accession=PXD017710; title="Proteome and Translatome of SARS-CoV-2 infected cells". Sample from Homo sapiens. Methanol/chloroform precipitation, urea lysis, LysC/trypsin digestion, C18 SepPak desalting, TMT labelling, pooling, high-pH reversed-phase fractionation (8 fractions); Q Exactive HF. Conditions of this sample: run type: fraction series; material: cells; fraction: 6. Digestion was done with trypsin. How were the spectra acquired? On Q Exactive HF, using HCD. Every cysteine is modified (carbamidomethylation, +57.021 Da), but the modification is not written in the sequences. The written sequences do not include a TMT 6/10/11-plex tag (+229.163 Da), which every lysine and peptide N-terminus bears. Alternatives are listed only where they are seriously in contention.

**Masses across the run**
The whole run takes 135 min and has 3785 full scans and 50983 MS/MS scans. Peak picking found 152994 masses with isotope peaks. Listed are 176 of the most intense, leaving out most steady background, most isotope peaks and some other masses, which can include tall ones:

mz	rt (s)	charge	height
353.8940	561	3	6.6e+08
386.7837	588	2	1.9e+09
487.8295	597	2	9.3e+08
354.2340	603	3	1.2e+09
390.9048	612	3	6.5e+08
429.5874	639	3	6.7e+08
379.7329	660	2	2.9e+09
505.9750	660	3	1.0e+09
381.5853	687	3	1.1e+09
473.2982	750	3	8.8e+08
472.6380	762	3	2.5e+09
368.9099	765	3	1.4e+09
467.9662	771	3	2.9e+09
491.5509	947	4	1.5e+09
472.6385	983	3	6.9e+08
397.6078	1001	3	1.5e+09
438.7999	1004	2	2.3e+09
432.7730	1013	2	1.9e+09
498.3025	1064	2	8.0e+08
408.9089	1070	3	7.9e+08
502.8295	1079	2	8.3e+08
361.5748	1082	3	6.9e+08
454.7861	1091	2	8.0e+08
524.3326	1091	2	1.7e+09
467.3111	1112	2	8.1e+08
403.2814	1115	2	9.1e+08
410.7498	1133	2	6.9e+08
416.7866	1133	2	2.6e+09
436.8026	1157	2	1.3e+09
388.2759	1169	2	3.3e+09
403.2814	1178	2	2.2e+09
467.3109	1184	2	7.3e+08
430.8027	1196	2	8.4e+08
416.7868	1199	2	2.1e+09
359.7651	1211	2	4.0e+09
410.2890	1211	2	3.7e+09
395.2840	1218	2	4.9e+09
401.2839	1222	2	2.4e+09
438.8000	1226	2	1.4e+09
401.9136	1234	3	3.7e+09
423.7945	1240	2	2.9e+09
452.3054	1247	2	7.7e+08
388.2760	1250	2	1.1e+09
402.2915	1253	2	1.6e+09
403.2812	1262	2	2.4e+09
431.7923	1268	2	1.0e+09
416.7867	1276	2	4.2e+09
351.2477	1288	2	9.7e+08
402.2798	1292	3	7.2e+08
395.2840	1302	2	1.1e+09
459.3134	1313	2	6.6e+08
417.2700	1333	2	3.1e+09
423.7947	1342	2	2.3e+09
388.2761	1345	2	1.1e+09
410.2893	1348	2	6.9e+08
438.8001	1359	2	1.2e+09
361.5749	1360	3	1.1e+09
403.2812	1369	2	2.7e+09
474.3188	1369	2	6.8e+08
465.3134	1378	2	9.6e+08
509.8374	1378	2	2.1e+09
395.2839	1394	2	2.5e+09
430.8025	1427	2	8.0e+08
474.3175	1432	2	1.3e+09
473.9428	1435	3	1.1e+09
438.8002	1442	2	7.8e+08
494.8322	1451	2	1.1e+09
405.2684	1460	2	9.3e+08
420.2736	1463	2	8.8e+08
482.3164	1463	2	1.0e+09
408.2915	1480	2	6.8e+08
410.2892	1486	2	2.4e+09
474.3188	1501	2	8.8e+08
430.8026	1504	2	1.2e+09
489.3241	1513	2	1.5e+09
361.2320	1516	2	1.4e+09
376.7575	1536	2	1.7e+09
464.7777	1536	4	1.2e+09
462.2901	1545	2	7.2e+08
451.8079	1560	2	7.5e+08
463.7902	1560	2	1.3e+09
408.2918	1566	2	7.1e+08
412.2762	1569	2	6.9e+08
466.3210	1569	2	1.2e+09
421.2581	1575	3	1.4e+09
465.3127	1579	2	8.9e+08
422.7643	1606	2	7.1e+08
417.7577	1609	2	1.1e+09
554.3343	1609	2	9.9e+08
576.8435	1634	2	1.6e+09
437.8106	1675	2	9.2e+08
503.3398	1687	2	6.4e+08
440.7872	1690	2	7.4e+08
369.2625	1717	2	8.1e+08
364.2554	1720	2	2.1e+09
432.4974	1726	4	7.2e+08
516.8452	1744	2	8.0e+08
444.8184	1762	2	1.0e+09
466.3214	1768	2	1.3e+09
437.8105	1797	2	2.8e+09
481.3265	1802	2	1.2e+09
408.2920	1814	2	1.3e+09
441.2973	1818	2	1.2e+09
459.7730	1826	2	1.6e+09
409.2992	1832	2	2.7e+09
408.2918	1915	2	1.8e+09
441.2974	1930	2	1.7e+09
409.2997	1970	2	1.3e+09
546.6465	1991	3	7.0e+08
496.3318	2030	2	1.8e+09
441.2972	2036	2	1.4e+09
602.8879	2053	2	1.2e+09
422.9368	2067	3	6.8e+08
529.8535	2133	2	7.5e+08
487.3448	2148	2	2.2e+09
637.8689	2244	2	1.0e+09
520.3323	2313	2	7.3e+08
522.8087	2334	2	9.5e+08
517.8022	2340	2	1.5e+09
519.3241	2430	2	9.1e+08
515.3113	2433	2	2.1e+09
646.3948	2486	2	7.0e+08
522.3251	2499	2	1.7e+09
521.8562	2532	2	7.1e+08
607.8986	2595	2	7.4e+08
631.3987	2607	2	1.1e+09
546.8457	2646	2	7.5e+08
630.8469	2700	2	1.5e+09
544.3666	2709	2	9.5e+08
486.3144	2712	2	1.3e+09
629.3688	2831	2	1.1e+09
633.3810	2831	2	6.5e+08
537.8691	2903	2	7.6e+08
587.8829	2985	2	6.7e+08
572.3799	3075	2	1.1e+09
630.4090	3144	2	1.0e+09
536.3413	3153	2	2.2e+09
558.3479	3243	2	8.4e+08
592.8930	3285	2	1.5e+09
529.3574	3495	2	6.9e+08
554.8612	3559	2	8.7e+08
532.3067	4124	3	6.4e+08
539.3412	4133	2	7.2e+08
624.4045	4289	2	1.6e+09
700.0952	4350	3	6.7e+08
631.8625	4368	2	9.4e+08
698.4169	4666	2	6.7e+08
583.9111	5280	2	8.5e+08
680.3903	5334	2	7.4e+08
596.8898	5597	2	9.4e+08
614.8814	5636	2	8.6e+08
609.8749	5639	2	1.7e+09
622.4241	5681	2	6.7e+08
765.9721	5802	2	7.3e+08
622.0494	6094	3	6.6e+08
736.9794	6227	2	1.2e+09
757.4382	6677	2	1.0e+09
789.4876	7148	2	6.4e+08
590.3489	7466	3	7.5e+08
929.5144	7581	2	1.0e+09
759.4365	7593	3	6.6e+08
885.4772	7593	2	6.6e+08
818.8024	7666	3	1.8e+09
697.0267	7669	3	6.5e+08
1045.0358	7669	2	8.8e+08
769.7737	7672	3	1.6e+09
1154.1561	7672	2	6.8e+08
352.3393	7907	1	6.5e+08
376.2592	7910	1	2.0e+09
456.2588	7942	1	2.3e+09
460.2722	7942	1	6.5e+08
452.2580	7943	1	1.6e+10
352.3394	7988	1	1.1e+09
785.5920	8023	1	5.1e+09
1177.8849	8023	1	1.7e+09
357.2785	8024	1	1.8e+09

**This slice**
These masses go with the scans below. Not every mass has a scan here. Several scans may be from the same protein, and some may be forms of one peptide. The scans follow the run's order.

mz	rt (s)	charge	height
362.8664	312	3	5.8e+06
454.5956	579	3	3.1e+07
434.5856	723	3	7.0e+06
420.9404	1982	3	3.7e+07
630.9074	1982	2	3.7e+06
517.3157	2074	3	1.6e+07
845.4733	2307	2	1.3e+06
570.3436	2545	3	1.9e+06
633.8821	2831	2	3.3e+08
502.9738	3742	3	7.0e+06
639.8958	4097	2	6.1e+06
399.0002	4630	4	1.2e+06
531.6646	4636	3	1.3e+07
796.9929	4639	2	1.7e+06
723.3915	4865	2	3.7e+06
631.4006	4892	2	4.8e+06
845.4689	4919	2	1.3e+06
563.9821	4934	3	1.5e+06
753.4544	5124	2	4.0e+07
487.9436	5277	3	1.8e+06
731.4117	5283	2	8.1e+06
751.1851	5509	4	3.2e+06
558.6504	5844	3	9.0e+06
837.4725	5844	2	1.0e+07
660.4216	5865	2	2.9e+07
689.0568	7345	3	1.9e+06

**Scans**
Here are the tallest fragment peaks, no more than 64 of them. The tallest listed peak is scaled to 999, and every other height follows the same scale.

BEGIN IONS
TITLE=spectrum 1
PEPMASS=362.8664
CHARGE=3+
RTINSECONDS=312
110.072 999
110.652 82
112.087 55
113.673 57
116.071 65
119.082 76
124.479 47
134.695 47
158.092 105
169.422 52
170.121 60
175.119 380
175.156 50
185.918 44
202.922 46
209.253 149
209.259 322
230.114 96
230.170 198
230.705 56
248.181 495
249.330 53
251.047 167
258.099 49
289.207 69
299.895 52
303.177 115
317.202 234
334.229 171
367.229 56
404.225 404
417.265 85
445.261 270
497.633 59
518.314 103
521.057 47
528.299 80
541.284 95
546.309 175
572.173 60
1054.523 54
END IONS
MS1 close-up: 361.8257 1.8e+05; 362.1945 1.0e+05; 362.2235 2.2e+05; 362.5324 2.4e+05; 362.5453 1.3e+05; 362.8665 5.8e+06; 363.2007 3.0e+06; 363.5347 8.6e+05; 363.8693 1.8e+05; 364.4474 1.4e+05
Candidate: SQTHTQR [0.99]
Fragment assignments: 175.119 = y(1); 303.177 = y(2); 404.225 = y(3); 541.284 = y(4); 317.202 = b(1); 445.261 = b(2); 546.309 = b(3); 158.092 = y(1)-NH3; 528.299 = b(3)-H2O; 289.207 = a(1); 417.265 = a(2); 518.314 = a(3); 230.114 = int(QT); 110.072 = imm(H); 112.087 = imm(R-NH3); 230.170 = whole tag

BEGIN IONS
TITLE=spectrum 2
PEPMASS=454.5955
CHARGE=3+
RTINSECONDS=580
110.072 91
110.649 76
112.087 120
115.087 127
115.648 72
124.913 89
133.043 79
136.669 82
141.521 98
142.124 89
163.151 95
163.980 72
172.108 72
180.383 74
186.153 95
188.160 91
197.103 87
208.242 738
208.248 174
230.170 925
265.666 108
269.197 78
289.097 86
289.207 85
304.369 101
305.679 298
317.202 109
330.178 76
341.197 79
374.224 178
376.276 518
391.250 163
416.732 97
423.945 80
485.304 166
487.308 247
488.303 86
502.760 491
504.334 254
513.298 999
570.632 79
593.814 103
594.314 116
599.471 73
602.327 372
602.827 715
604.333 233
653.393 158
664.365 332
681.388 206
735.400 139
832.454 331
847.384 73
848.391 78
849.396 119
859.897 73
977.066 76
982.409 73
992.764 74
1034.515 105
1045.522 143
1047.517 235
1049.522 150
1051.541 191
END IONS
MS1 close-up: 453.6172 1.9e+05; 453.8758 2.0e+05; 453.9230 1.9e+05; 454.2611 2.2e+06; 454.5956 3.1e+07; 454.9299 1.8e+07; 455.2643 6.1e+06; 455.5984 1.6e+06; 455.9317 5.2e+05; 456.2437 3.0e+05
Candidate: SGRPACQK [0.99]
Fragment assignments: 376.276 = y(1); 504.334 = y(2); 664.365 = y(3); 735.400 = y(4); 832.454 = y(5); 416.732 = y(5) 2+; 317.202 = b(1); 374.224 = b(2); 265.666 = b(3) 2+; 487.308 = y(2)-NH3; 513.298 = b(3)-NH3; 305.679 = b(4)-NH3 2+; 681.388 = b(5)-NH3; 341.197 = b(5)-NH3 2+; 289.207 = a(1); 112.087 = imm(R-NH3); 133.043 = imm(C(cam)); 230.170 = whole tag

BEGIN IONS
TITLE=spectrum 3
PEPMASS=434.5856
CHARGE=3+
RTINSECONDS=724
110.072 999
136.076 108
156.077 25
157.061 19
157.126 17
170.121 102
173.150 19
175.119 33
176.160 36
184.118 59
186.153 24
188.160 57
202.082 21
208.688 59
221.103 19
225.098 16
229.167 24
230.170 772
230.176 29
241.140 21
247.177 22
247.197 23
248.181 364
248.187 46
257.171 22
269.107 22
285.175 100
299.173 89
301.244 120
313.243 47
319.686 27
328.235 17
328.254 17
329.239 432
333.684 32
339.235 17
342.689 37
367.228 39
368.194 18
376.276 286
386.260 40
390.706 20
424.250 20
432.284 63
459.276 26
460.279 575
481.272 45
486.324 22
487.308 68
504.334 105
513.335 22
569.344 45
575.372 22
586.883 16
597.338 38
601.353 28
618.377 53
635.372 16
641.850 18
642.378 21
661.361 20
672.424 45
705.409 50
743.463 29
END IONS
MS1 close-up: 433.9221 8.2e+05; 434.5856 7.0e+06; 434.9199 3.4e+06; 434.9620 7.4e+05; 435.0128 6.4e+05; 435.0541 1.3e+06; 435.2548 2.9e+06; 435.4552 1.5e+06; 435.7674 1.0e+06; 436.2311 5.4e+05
Candidate: VMHSNQK [0.99]
Fragment assignments: 376.276 = y(1); 504.334 = y(2); 618.377 = y(3); 705.409 = y(4); 329.239 = b(1); 460.279 = b(2); 597.338 = b(3); 299.173 = b(3) 2+; 342.689 = b(4) 2+; 486.324 = y(2)-H2O; 487.308 = y(2)-NH3; 601.353 = y(3)-NH3; 333.684 = b(4)-H2O 2+; 390.706 = b(5)-H2O 2+; 301.244 = a(1); 432.284 = a(2); 569.344 = a(3); 202.082 = int(SN); 225.098 = int(HS); 269.107 = int(MH); 110.072 = imm(H); 230.170 = whole tag

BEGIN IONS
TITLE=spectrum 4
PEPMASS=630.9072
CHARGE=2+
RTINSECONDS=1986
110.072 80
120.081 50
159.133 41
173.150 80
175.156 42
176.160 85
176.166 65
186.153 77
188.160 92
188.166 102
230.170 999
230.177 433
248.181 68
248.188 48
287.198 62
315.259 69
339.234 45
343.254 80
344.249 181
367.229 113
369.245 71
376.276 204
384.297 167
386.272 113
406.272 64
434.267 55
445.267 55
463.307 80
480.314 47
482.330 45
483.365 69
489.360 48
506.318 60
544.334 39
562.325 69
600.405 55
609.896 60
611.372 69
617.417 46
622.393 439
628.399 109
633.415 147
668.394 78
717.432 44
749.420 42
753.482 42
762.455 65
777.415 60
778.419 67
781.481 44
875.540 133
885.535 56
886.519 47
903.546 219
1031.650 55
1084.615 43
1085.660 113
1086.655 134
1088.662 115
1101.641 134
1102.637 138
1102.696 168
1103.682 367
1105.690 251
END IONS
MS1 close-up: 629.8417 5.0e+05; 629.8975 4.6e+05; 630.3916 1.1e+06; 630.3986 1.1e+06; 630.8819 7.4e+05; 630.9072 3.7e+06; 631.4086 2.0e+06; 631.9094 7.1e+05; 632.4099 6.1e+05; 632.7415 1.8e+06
Candidate: RLEGLSK [0.99]
Fragment assignments: 376.276 = y(1); 463.307 = y(2); 633.415 = y(4); 762.455 = y(5); 875.540 = y(6); 386.272 = b(1); 628.399 = b(3); 885.535 = b(6); 482.330 = b(2)-NH3; 611.372 = b(3)-NH3; 668.394 = b(4)-NH3; 781.481 = b(5)-NH3; 434.267 = b(6)-H2O 2+; 600.405 = a(3); 622.393 = precursor-NH3 2+; 230.170 = whole tag

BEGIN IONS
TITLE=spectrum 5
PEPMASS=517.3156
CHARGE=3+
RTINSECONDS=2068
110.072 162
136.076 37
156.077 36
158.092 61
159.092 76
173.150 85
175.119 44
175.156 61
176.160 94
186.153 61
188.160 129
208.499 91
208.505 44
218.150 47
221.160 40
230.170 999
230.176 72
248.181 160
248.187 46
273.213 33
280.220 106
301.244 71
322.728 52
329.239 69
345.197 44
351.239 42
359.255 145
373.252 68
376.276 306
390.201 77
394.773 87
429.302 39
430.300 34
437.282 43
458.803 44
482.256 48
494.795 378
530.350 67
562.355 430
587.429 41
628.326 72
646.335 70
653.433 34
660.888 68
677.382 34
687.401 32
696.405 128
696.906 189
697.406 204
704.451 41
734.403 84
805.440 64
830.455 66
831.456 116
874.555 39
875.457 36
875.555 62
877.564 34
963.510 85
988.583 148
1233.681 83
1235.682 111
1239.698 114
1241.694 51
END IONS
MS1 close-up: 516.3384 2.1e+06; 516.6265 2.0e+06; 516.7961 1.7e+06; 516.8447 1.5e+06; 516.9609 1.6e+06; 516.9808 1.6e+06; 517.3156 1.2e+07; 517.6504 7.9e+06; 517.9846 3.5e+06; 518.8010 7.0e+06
Candidate: KGTAGDWK [0.99]
Fragment assignments: 376.276 = y(1); 562.355 = y(2); 677.382 = y(3); 734.403 = y(4); 805.440 = y(5); 963.510 = y(7); 482.256 = y(7) 2+; 587.429 = b(1); 322.728 = b(2) 2+; 373.252 = b(3) 2+; 437.282 = b(5) 2+; 988.583 = b(6); 494.795 = b(6) 2+; 159.092 = imm(W); 230.170 = whole tag

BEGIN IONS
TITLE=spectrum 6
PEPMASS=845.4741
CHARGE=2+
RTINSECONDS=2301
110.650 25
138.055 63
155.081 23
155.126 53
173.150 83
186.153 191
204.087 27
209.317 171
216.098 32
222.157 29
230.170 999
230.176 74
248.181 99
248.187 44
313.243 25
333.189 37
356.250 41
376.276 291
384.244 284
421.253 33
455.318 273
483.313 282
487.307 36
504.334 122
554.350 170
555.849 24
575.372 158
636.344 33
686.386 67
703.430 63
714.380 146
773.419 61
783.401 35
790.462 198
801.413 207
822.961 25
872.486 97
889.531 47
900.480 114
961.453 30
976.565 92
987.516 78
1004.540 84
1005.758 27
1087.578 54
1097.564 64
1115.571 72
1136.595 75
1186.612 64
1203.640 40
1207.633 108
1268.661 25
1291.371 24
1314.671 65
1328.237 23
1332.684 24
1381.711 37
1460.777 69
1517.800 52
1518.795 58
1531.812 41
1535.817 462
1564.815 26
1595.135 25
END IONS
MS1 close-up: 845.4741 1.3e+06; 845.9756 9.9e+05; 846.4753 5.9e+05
Candidate: no reliable match

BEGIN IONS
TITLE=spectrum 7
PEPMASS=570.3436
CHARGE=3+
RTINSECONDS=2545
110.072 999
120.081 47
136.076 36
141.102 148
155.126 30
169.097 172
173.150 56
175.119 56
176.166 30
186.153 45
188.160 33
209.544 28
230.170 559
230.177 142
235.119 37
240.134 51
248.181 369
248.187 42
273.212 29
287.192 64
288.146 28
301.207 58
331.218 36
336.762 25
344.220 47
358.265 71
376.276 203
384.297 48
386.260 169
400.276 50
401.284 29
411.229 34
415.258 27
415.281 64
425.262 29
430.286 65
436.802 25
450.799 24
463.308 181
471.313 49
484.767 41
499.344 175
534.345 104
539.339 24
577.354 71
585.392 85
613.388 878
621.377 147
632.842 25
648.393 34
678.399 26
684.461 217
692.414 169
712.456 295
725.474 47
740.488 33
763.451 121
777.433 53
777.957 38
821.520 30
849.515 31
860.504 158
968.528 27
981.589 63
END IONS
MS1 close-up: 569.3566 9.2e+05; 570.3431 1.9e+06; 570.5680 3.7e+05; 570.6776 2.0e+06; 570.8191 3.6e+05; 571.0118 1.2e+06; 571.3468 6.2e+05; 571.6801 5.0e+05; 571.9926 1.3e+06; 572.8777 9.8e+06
Candidate: GVLNVHPAASASK [0.99]
Fragment assignments: 376.276 = y(1); 463.308 = y(2); 534.345 = y(3); 621.377 = y(4); 692.414 = y(5); 763.451 = y(6); 860.504 = y(7); 287.192 = b(1); 386.260 = b(2); 499.344 = b(3); 613.388 = b(4); 712.456 = b(5); 849.515 = b(6); 425.262 = b(6) 2+; 358.265 = a(2); 585.392 = a(4); 684.461 = a(5); 821.520 = a(6); 141.102 = int(PA-CO); 169.097 = int(PA); 235.119 = int(HP); 240.134 = int(PAA); 110.072 = imm(H); 230.170 = whole tag

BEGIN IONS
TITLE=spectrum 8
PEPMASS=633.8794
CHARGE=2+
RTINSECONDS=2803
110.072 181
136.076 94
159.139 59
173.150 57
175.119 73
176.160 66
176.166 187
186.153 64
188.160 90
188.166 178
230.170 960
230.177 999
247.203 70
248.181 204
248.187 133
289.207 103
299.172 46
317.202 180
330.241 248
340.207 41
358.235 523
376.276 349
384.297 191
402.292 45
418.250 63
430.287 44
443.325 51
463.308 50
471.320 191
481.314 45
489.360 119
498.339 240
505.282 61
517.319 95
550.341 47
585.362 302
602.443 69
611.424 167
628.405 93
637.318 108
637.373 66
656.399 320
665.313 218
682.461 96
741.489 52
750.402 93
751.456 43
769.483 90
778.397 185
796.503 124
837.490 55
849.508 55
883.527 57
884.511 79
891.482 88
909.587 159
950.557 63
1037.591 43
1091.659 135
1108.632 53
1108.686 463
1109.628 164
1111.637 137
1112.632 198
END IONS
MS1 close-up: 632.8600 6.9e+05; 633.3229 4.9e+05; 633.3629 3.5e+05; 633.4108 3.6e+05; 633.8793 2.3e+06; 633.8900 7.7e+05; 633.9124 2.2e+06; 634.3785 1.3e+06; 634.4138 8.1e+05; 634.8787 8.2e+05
Candidate: STSCLLK [0.99]
Fragment assignments: 376.276 = y(1); 489.360 = y(2); 602.443 = y(3); 849.508 = y(5); 950.557 = y(6); 317.202 = b(1); 418.250 = b(2); 505.282 = b(3); 665.313 = b(4); 778.397 = b(5); 891.482 = b(6); 289.207 = a(1); 637.318 = a(4); 750.402 = a(5); 230.170 = whole tag

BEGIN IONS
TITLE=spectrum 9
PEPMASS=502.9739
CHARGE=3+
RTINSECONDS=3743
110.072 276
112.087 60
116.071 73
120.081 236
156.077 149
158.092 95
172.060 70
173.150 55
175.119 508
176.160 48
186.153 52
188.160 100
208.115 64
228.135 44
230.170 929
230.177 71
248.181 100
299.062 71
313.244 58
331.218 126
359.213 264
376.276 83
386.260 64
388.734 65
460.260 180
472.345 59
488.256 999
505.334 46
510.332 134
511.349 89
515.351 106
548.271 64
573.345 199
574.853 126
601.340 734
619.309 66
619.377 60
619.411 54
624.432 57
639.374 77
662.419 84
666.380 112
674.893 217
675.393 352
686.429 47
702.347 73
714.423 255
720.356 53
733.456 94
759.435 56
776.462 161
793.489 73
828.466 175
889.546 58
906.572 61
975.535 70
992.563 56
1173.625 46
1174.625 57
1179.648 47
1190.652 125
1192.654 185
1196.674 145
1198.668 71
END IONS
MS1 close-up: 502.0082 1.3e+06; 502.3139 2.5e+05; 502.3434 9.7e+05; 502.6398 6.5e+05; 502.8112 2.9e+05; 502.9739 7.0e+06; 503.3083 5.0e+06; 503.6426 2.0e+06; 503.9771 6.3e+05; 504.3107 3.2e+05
Candidate: EELINFKR [0.99]
Fragment assignments: 175.119 = y(1); 793.489 = y(4); 906.572 = y(5); 510.332 = y(6) 2+; 574.853 = y(7) 2+; 359.213 = b(1); 488.256 = b(2); 601.340 = b(3); 714.423 = b(4); 828.466 = b(5); 975.535 = b(6); 158.092 = y(1)-NH3; 515.351 = y(2)-NH3; 662.419 = y(3)-NH3; 776.462 = y(4)-NH3; 388.734 = y(4)-NH3 2+; 889.546 = y(5)-NH3; 331.218 = a(1); 460.260 = a(2); 573.345 = a(3); 686.429 = a(4); 228.135 = int(IN); 505.334 = int(FK); 619.377 = int(NFK); 112.087 = imm(R-NH3); 120.081 = imm(F); 230.170 = whole tag

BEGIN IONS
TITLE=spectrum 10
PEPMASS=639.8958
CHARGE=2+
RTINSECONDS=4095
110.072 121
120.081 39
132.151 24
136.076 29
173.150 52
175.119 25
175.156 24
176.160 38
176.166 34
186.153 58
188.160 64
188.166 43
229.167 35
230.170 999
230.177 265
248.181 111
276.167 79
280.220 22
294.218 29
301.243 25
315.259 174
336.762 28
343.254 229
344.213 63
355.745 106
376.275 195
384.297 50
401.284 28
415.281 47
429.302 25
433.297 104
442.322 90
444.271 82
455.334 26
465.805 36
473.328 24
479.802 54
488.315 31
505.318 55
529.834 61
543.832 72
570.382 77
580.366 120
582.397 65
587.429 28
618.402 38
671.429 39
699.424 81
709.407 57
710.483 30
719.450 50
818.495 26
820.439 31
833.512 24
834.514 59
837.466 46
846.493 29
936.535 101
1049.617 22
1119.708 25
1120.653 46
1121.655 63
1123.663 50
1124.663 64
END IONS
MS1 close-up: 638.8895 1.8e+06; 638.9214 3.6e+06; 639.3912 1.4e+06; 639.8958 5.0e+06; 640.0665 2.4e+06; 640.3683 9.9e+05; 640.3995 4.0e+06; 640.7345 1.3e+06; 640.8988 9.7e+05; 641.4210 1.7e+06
Candidate: IVQEFGK [0.99]
Fragment assignments: 376.275 = y(1); 433.297 = y(2); 580.366 = y(3); 709.407 = y(4); 837.466 = y(5); 936.535 = y(6); 343.254 = b(1); 442.322 = b(2); 570.382 = b(3); 699.424 = b(4); 846.493 = b(5); 820.439 = y(5)-NH3; 315.259 = a(1); 671.429 = a(4); 818.495 = a(5); 120.081 = imm(F); 230.170 = whole tag

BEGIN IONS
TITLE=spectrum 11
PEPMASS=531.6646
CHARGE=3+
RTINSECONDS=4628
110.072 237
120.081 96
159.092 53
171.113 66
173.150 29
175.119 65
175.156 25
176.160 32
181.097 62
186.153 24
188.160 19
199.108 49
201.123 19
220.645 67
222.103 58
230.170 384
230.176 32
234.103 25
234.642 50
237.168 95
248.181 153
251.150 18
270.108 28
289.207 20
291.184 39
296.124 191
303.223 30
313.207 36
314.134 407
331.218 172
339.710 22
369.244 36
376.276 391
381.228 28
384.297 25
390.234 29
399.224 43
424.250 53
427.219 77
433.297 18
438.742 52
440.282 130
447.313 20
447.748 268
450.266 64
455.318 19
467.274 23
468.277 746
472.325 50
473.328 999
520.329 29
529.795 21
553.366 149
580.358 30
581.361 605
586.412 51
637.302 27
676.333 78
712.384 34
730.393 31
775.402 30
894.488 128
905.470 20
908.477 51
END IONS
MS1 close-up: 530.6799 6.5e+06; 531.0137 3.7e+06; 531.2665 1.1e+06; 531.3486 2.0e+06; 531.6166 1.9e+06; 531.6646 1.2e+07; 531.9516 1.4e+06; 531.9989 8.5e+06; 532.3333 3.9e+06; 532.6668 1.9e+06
Candidate: THLPTDLLPK [0.99]
Fragment assignments: 376.276 = y(1); 473.328 = y(2); 237.168 = y(2) 2+; 586.412 = y(3); 331.218 = b(1); 468.277 = b(2); 234.642 = b(2) 2+; 581.361 = b(3); 291.184 = b(3) 2+; 339.710 = b(4) 2+; 390.234 = b(5) 2+; 894.488 = b(6); 447.748 = b(6) 2+; 455.318 = y(2)-H2O; 450.266 = b(2)-H2O; 381.228 = b(5)-H2O 2+; 438.742 = b(6)-H2O 2+; 303.223 = a(1); 440.282 = a(2); 553.366 = a(3); 171.113 = int(PT-CO); 181.097 = int(PT-H2O); 199.108 = int(PT); 251.150 = int(HL); 296.124 = int(PTD-H2O); 314.134 = int(PTD); 427.219 = int(LPTD); 110.072 = imm(H); 230.170 = whole tag

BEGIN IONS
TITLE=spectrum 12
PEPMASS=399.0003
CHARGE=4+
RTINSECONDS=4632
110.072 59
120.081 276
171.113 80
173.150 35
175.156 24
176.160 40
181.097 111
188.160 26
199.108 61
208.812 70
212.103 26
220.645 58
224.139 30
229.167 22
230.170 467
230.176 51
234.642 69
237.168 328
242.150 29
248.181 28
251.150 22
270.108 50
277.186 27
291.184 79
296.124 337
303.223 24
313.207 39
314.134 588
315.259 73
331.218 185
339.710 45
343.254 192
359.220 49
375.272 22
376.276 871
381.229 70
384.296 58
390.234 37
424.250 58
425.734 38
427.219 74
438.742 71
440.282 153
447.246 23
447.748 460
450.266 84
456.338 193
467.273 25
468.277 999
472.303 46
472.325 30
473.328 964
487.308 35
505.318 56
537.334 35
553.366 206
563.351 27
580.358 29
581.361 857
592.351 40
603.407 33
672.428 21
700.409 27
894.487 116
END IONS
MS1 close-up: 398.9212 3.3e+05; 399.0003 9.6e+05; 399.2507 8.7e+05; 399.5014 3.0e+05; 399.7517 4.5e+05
The same neutral mass as scan 11, at another charge and at about the same time. Shared peaks include that scan's b(3) 2+, b(4) 2+, b(5) 2+, b(6), b(6) 2+, y(1), y(2) and y(2) 2+.
Candidate: THLPTDLLPK [0.99]
Fragment assignments: 376.276 = y(1); 473.328 = y(2); 237.168 = y(2) 2+; 331.218 = b(1); 468.277 = b(2); 234.642 = b(2) 2+; 581.361 = b(3); 291.184 = b(3) 2+; 339.710 = b(4) 2+; 390.234 = b(5) 2+; 894.487 = b(6); 447.748 = b(6) 2+; 450.266 = b(2)-H2O; 381.229 = b(5)-H2O 2+; 438.742 = b(6)-H2O 2+; 303.223 = a(1); 440.282 = a(2); 553.366 = a(3); 171.113 = int(PT-CO); 181.097 = int(PT-H2O); 199.108 = int(PT); 251.150 = int(HL); 296.124 = int(PTD-H2O); 314.134 = int(PTD); 427.219 = int(LPTD); 110.072 = imm(H); 230.170 = whole tag

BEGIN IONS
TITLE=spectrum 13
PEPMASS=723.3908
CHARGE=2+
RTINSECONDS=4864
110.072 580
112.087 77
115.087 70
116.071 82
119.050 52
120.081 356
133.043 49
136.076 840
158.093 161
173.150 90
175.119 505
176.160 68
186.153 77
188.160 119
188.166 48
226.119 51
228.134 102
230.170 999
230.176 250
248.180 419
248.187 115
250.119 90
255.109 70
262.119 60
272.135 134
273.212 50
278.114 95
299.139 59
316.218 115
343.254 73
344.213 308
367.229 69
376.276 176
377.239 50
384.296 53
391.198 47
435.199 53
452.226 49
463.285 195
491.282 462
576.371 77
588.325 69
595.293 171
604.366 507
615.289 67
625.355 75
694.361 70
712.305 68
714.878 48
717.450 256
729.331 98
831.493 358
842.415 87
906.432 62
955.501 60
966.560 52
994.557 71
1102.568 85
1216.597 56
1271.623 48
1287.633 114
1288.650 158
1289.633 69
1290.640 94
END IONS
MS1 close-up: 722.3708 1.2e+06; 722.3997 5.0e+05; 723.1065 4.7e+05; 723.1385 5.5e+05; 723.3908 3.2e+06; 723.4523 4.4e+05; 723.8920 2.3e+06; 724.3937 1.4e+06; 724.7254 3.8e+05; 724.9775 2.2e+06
Candidate: NFLINYYNR [0.99]
Fragment assignments: 175.119 = y(1); 452.226 = y(3); 615.289 = y(4); 729.331 = y(5); 842.415 = y(6); 955.501 = y(7); 1102.568 = y(8); 344.213 = b(1); 491.282 = b(2); 604.366 = b(3); 717.450 = b(4); 831.493 = b(5); 994.557 = b(6); 158.093 = y(1)-NH3; 272.135 = y(2)-NH3; 435.199 = y(3)-NH3; 712.305 = y(5)-NH3; 316.218 = a(1); 463.285 = a(2); 576.371 = a(3); 966.560 = a(6); 714.878 = precursor-NH3 2+; 228.134 = int(IN); 250.119 = int(NY-CO); 278.114 = int(NY); 391.198 = int(INY); 112.087 = imm(R-NH3); 120.081 = imm(F); 136.076 = imm(Y); 230.170 = whole tag

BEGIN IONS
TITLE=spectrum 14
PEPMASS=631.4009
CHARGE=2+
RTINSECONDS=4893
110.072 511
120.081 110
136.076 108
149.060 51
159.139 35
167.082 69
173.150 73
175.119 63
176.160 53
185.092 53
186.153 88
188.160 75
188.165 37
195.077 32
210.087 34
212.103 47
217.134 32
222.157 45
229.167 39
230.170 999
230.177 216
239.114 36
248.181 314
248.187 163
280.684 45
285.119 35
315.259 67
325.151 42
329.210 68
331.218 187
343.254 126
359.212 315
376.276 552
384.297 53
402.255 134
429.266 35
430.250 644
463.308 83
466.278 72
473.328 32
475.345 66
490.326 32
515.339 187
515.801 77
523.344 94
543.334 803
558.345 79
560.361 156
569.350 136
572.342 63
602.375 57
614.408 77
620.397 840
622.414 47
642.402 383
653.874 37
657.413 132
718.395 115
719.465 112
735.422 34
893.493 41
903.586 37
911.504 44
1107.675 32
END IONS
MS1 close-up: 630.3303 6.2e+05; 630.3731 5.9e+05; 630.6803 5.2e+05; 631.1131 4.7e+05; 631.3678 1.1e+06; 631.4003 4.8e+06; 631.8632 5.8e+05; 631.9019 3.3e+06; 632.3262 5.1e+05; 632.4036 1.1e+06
Candidate: EALVPFK [0.99]
Fragment assignments: 376.276 = y(1); 523.344 = y(2); 620.397 = y(3); 719.465 = y(4); 903.586 = y(6); 359.212 = b(1); 430.250 = b(2); 543.334 = b(3); 642.402 = b(4); 331.218 = a(1); 402.255 = a(2); 515.339 = a(3); 614.408 = a(4); 120.081 = imm(F); 230.170 = whole tag

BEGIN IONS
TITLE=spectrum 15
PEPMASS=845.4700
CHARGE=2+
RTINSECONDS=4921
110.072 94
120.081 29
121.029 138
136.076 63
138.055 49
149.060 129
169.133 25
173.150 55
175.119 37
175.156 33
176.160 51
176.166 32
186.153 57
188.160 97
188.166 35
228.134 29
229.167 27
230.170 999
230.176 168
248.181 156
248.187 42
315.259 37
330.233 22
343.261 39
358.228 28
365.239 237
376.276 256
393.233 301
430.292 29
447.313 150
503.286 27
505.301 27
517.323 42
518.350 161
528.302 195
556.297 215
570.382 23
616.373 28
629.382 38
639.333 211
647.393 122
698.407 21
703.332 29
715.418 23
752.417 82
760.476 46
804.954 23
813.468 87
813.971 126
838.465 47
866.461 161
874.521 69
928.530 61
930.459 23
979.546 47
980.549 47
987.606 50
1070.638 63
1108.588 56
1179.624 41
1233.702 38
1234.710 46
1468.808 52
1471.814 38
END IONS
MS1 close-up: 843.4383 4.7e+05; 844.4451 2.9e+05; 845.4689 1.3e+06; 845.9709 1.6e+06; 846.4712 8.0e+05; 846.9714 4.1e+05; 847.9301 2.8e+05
Candidate: YYM[+15.9949]LNIEAAK [0.99]
Fragment assignments: 376.276 = y(1); 447.313 = y(2); 518.350 = y(3); 647.393 = y(4); 760.476 = y(5); 874.521 = y(6); 987.606 = y(7); 393.233 = b(1); 556.297 = b(2); 703.332 = b(3); 930.459 = b(5); 629.382 = y(4)-H2O; 1070.638 = y(8)-CH4SO; 1233.702 = y(9)-CH4SO; 639.333 = b(3)-CH4SO; 752.417 = b(4)-CH4SO; 866.461 = b(5)-CH4SO; 979.546 = b(6)-CH4SO; 1108.588 = b(7)-CH4SO; 1179.624 = b(8)-CH4SO; 365.239 = a(1); 528.302 = a(2); 813.468 = precursor-CH4SO 2+; 136.076 = imm(Y); 230.170 = whole tag; 813.971 = precursor-CH4SO 2+ iso1; 980.549 = b(6)-CH4SO iso1; 1234.710 = y(9)-CH4SO iso1

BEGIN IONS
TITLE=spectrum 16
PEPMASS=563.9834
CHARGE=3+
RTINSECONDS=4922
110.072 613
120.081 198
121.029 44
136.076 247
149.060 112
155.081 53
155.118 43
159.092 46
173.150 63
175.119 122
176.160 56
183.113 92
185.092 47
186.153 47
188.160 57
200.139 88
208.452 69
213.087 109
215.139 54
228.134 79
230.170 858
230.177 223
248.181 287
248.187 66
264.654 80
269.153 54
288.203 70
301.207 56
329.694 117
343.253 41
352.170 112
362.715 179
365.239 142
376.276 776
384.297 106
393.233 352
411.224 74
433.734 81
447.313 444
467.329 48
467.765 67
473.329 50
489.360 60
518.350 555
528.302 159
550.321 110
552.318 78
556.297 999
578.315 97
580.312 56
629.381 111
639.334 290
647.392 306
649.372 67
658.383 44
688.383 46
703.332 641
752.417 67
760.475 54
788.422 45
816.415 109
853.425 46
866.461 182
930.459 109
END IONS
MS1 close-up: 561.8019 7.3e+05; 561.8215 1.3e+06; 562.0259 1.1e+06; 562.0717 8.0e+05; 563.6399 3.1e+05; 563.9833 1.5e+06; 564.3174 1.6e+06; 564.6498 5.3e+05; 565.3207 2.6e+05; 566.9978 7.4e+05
Same neutral mass as scan 15, in a different charge state and at about the same time. Recurring here: that scan's b(2), b(3), b(5), y(1), y(2), y(3), y(4) and y(5).
Candidate: YYM[+15.9949]LNIEAAK [0.99]
Fragment assignments: 376.276 = y(1); 447.313 = y(2); 518.350 = y(3); 647.392 = y(4); 760.475 = y(5); 393.233 = b(1); 556.297 = b(2); 703.332 = b(3); 816.415 = b(4); 930.459 = b(5); 629.381 = y(4)-H2O; 639.334 = b(3)-CH4SO; 752.417 = b(4)-CH4SO; 866.461 = b(5)-CH4SO; 365.239 = a(1); 528.302 = a(2); 788.422 = a(4); 200.139 = int(LN-CO); 228.134 = int(LN); 136.076 = imm(Y); 230.170 = whole tag

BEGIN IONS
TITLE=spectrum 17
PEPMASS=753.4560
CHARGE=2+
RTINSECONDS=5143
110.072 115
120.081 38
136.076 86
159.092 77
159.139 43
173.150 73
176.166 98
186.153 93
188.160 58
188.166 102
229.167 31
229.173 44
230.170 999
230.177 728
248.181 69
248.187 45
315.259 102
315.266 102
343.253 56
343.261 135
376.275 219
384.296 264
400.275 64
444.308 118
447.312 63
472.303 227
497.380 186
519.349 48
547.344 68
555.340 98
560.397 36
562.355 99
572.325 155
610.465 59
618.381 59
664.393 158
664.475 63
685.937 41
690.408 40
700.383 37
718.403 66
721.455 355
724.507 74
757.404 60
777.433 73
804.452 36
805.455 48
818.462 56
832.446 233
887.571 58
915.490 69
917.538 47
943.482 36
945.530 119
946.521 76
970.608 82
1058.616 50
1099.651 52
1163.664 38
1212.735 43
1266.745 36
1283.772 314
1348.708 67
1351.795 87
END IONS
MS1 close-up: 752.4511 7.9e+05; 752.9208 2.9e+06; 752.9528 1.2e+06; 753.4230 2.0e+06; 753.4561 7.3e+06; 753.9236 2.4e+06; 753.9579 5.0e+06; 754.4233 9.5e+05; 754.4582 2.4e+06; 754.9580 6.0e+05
Candidate: IGFAAEQLAK [0.90]
Fragment assignments: 376.275 = y(1); 447.312 = y(2); 560.397 = y(3); 1163.664 = y(9); 343.253 = b(1); 400.275 = b(2); 547.344 = b(3); 618.381 = b(4); 818.462 = b(6); 946.521 = b(7); 315.259 = a(1); 519.349 = a(3); 120.081 = imm(F); 230.170 = whole tag

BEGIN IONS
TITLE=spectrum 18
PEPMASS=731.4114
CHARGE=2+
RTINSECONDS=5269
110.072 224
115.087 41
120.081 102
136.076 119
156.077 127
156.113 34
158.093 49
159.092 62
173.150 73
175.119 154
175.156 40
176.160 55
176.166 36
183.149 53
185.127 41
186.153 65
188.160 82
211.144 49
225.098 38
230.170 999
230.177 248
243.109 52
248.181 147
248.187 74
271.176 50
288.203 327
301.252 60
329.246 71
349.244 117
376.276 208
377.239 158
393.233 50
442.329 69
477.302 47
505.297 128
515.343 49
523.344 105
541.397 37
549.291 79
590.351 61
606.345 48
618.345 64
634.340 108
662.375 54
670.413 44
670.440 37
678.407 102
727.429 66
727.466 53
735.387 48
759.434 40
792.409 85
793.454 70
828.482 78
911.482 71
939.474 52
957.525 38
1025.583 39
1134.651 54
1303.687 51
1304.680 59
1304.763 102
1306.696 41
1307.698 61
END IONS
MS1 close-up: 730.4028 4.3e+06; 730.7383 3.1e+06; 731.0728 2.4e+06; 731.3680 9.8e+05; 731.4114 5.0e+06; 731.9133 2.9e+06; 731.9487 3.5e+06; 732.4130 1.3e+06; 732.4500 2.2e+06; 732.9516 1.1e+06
Candidate: FQETGFFK [0.99]
Fragment assignments: 376.276 = y(1); 523.344 = y(2); 670.413 = y(3); 727.429 = y(4); 828.482 = y(5); 957.525 = y(6); 377.239 = b(1); 505.297 = b(2); 634.340 = b(3); 735.387 = b(4); 792.409 = b(5); 939.474 = b(6); 349.244 = a(1); 477.302 = a(2); 606.345 = a(3); 911.482 = a(6); 120.081 = imm(F); 230.170 = whole tag

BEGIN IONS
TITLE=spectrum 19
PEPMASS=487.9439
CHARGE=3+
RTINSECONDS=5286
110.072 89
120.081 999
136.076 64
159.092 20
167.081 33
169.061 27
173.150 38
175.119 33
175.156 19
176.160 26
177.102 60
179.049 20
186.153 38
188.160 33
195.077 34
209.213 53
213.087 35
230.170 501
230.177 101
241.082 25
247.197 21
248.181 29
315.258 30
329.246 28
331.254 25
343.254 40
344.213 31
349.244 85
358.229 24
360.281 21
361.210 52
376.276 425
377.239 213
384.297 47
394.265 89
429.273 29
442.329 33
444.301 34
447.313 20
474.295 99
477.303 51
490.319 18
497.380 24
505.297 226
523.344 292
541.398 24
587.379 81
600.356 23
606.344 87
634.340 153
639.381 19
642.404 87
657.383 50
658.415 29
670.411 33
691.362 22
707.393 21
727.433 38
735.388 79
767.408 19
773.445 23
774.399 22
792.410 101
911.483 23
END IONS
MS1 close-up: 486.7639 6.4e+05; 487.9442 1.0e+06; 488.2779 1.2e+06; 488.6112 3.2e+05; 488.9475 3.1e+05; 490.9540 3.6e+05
The same neutral mass as scan 18, in a different charge state and at about the same time. The peaks in common include scan 18's b(2), b(3), b(4), b(5), y(1), y(2), y(3) and y(4).
Candidate: FQETGFFK [0.99]
Fragment assignments: 376.276 = y(1); 523.344 = y(2); 670.411 = y(3); 727.433 = y(4); 377.239 = b(1); 505.297 = b(2); 634.340 = b(3); 735.388 = b(4); 792.410 = b(5); 774.399 = b(5)-H2O; 349.244 = a(1); 477.303 = a(2); 606.344 = a(3); 707.393 = a(4); 120.081 = imm(F); 230.170 = whole tag

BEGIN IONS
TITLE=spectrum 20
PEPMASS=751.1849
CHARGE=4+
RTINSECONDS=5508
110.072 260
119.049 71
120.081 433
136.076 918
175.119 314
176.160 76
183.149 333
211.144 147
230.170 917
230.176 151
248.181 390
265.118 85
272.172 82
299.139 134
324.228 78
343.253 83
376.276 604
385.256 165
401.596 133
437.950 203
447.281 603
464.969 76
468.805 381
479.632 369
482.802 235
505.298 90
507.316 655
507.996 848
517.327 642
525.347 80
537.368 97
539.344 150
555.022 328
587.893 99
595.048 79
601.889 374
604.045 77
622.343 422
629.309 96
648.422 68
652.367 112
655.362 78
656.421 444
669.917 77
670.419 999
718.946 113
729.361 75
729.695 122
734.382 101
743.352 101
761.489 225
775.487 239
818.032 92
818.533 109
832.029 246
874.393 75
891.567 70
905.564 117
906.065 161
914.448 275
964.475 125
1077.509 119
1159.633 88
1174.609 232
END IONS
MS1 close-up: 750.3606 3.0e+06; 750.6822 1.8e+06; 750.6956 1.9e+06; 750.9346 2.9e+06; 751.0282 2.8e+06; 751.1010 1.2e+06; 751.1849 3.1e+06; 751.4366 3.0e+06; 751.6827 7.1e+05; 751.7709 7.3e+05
Candidate: KKEEHPILFLYYEDMK picked at isotope +2 [0.99]
Fragment assignments: 376.276 = y(1); 507.316 = y(2); 622.343 = y(3); 914.448 = y(5); 1077.509 = y(6); 537.368 = b(3) 2+; 601.889 = b(4) 2+; 401.596 = b(4) 3+; 670.419 = b(5) 2+; 447.281 = b(5) 3+; 718.946 = b(6) 2+; 479.632 = b(6) 3+; 775.487 = b(7) 2+; 517.327 = b(7) 3+; 832.029 = b(8) 2+; 555.022 = b(8) 3+; 905.564 = b(9) 2+; 604.045 = b(9) 3+; 183.149 = int(PI-CO); 211.144 = int(PI); 324.228 = int(PIL); 110.072 = imm(H); 120.081 = imm(F); 136.076 = imm(Y); 230.170 = whole tag; 906.065 = b(9) 2+ iso1

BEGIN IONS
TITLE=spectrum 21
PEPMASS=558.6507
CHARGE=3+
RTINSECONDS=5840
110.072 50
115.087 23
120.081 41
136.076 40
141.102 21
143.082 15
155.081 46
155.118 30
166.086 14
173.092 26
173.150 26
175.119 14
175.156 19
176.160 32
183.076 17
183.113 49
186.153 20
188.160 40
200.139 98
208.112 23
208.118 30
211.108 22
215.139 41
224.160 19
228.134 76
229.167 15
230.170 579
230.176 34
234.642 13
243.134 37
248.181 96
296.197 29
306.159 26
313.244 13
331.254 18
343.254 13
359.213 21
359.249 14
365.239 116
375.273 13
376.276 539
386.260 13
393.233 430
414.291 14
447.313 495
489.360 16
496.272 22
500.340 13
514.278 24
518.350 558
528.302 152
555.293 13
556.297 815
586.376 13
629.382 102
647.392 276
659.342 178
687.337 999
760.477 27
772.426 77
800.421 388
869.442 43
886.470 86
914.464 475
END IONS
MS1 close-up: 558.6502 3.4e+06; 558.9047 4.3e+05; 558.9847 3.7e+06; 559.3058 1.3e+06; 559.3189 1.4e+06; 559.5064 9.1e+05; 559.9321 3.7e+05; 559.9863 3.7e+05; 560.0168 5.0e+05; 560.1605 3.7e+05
Compared with scan 15, the neutral mass is about 16.00 Da lighter. Recurring here: scan 15's b(1), b(2), y(1), y(2), y(3), y(4) and y(5). Moved by the same mass: that scan's b(3) to 687.337, b(5) to 914.464.
Candidate: YYMLNIEAAK [0.99]
Fragment assignments: 376.276 = y(1); 447.313 = y(2); 224.160 = y(2) 2+; 518.350 = y(3); 647.392 = y(4); 760.477 = y(5); 393.233 = b(1); 556.297 = b(2); 687.337 = b(3); 800.421 = b(4); 914.464 = b(5); 359.249 = y(1)-NH3; 500.340 = y(3)-H2O; 629.382 = y(4)-H2O; 365.239 = a(1); 528.302 = a(2); 659.342 = a(3); 772.426 = a(4); 886.470 = a(5); 115.087 = int(AA-CO); 143.082 = int(AA); 200.139 = int(LN-CO); 215.139 = int(IE-CO); 228.134 = int(LN); 243.134 = int(IE); 136.076 = imm(Y); 230.170 = whole tag

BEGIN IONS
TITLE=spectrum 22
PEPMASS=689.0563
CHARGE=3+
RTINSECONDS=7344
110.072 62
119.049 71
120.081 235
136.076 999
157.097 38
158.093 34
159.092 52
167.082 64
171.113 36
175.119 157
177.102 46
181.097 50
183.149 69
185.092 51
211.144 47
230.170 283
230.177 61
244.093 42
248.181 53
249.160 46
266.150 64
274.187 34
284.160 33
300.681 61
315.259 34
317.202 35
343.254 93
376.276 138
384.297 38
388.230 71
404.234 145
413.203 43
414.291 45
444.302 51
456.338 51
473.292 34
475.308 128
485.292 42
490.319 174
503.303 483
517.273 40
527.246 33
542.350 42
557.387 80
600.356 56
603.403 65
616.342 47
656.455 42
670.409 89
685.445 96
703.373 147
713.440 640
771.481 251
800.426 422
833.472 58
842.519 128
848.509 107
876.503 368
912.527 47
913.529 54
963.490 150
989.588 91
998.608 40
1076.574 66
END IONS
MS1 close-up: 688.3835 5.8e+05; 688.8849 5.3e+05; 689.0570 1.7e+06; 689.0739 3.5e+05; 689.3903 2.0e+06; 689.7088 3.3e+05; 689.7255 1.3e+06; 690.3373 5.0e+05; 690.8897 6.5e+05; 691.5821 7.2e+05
Candidate: SSVPLYLIYPSVENVR [0.99]
Fragment assignments: 175.119 = y(1); 274.187 = y(2); 388.230 = y(3); 517.273 = y(4); 616.342 = y(5); 703.373 = y(6); 800.426 = y(7); 963.490 = y(8); 1076.574 = y(9); 317.202 = b(1); 404.234 = b(2); 503.303 = b(3); 600.356 = b(4); 713.440 = b(5); 876.503 = b(6); 989.588 = b(7); 158.093 = y(1)-NH3; 485.292 = b(3)-H2O; 475.308 = a(3); 685.445 = a(5); 848.509 = a(6); 157.097 = int(PS-CO); 167.082 = int(PS-H2O); 183.149 = int(PL-CO); 185.092 = int(PS); 211.144 = int(PL); 244.093 = int(EN); 266.150 = int(SVP-H2O); 284.160 = int(SVP); 413.203 = int(PSVE); 527.246 = int(PSVEN); 136.076 = imm(Y); 230.170 = whole tag
Looks chimeric with: LAQQYYLVYQEPIPTAQLVQR (4+, m/z 688.38): 414.291 = b(2); 542.350 = b(3); 670.409 = b(4); 833.472 = b(5); 912.527 = y(8)

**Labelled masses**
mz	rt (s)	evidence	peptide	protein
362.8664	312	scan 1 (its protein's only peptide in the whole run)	SQTHTQR	RSRC2 (rests on one peptide)
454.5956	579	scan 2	SGRPACQK	TBL2
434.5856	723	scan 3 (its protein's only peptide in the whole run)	VMHSNQK	RAVER2 (rests on one peptide)
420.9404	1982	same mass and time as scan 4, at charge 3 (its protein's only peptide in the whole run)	RLEGLSK	CERS5 (or a close relative) (rests on one peptide)
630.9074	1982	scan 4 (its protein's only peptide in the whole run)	RLEGLSK	CERS5 (or a close relative) (rests on one peptide)
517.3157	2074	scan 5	KGTAGDWK	SULT1B1
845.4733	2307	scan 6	unknown	-
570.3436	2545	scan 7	GVLNVHPAASASK	PHF3
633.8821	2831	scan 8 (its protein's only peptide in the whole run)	STSCLLK	TEX2 (rests on one peptide)
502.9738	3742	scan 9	EELINFKR	SNX5
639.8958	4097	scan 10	IVQEFGK	STAMBP
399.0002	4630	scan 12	THLPTDLLPK	SULT1B1
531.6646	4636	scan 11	THLPTDLLPK	SULT1B1
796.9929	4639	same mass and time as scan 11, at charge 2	THLPTDLLPK	SULT1B1
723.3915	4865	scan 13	NFLINYYNR	SNX5
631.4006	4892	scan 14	EALVPFK	MON2
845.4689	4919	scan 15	YYM[+15.9949]LNIEAAK	SNX5
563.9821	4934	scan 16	YYM[+15.9949]LNIEAAK	SNX5
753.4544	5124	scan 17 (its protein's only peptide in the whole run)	IGFAAEQLAK	TUSC3 (rests on one peptide)
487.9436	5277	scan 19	FQETGFFK	STAMBP
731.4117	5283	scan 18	FQETGFFK	STAMBP
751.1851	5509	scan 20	KKEEHPILFLYYEDMK picked at isotope +2	SULT1B1
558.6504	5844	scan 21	YYMLNIEAAK	SNX5
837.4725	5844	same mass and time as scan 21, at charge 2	YYMLNIEAAK	SNX5
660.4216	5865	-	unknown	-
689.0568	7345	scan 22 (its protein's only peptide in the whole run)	SSVPLYLIYPSVENVR	TDP1 (rests on one peptide)

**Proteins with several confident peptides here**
- Scans 5, 11, 12 and 20: 3 peptides of Sulfotransferase 1B1 (SULT1B1, O43704). These scans cover residues 108-117, 183-198 and 259-266 of its 296 residues.
- Scans 9, 13, 15, 16 and 21: 3 peptides of Sorting nexin-5 (SNX5, Q9Y5X3). These scans cover residues 214-222, 297-306 and 359-366 of its 404 residues.
- Scans 10, 18 and 19: 2 peptides of STAM-binding protein (STAMBP, O95630). These scans cover residues 181-187 and 371-378 of its 424 residues.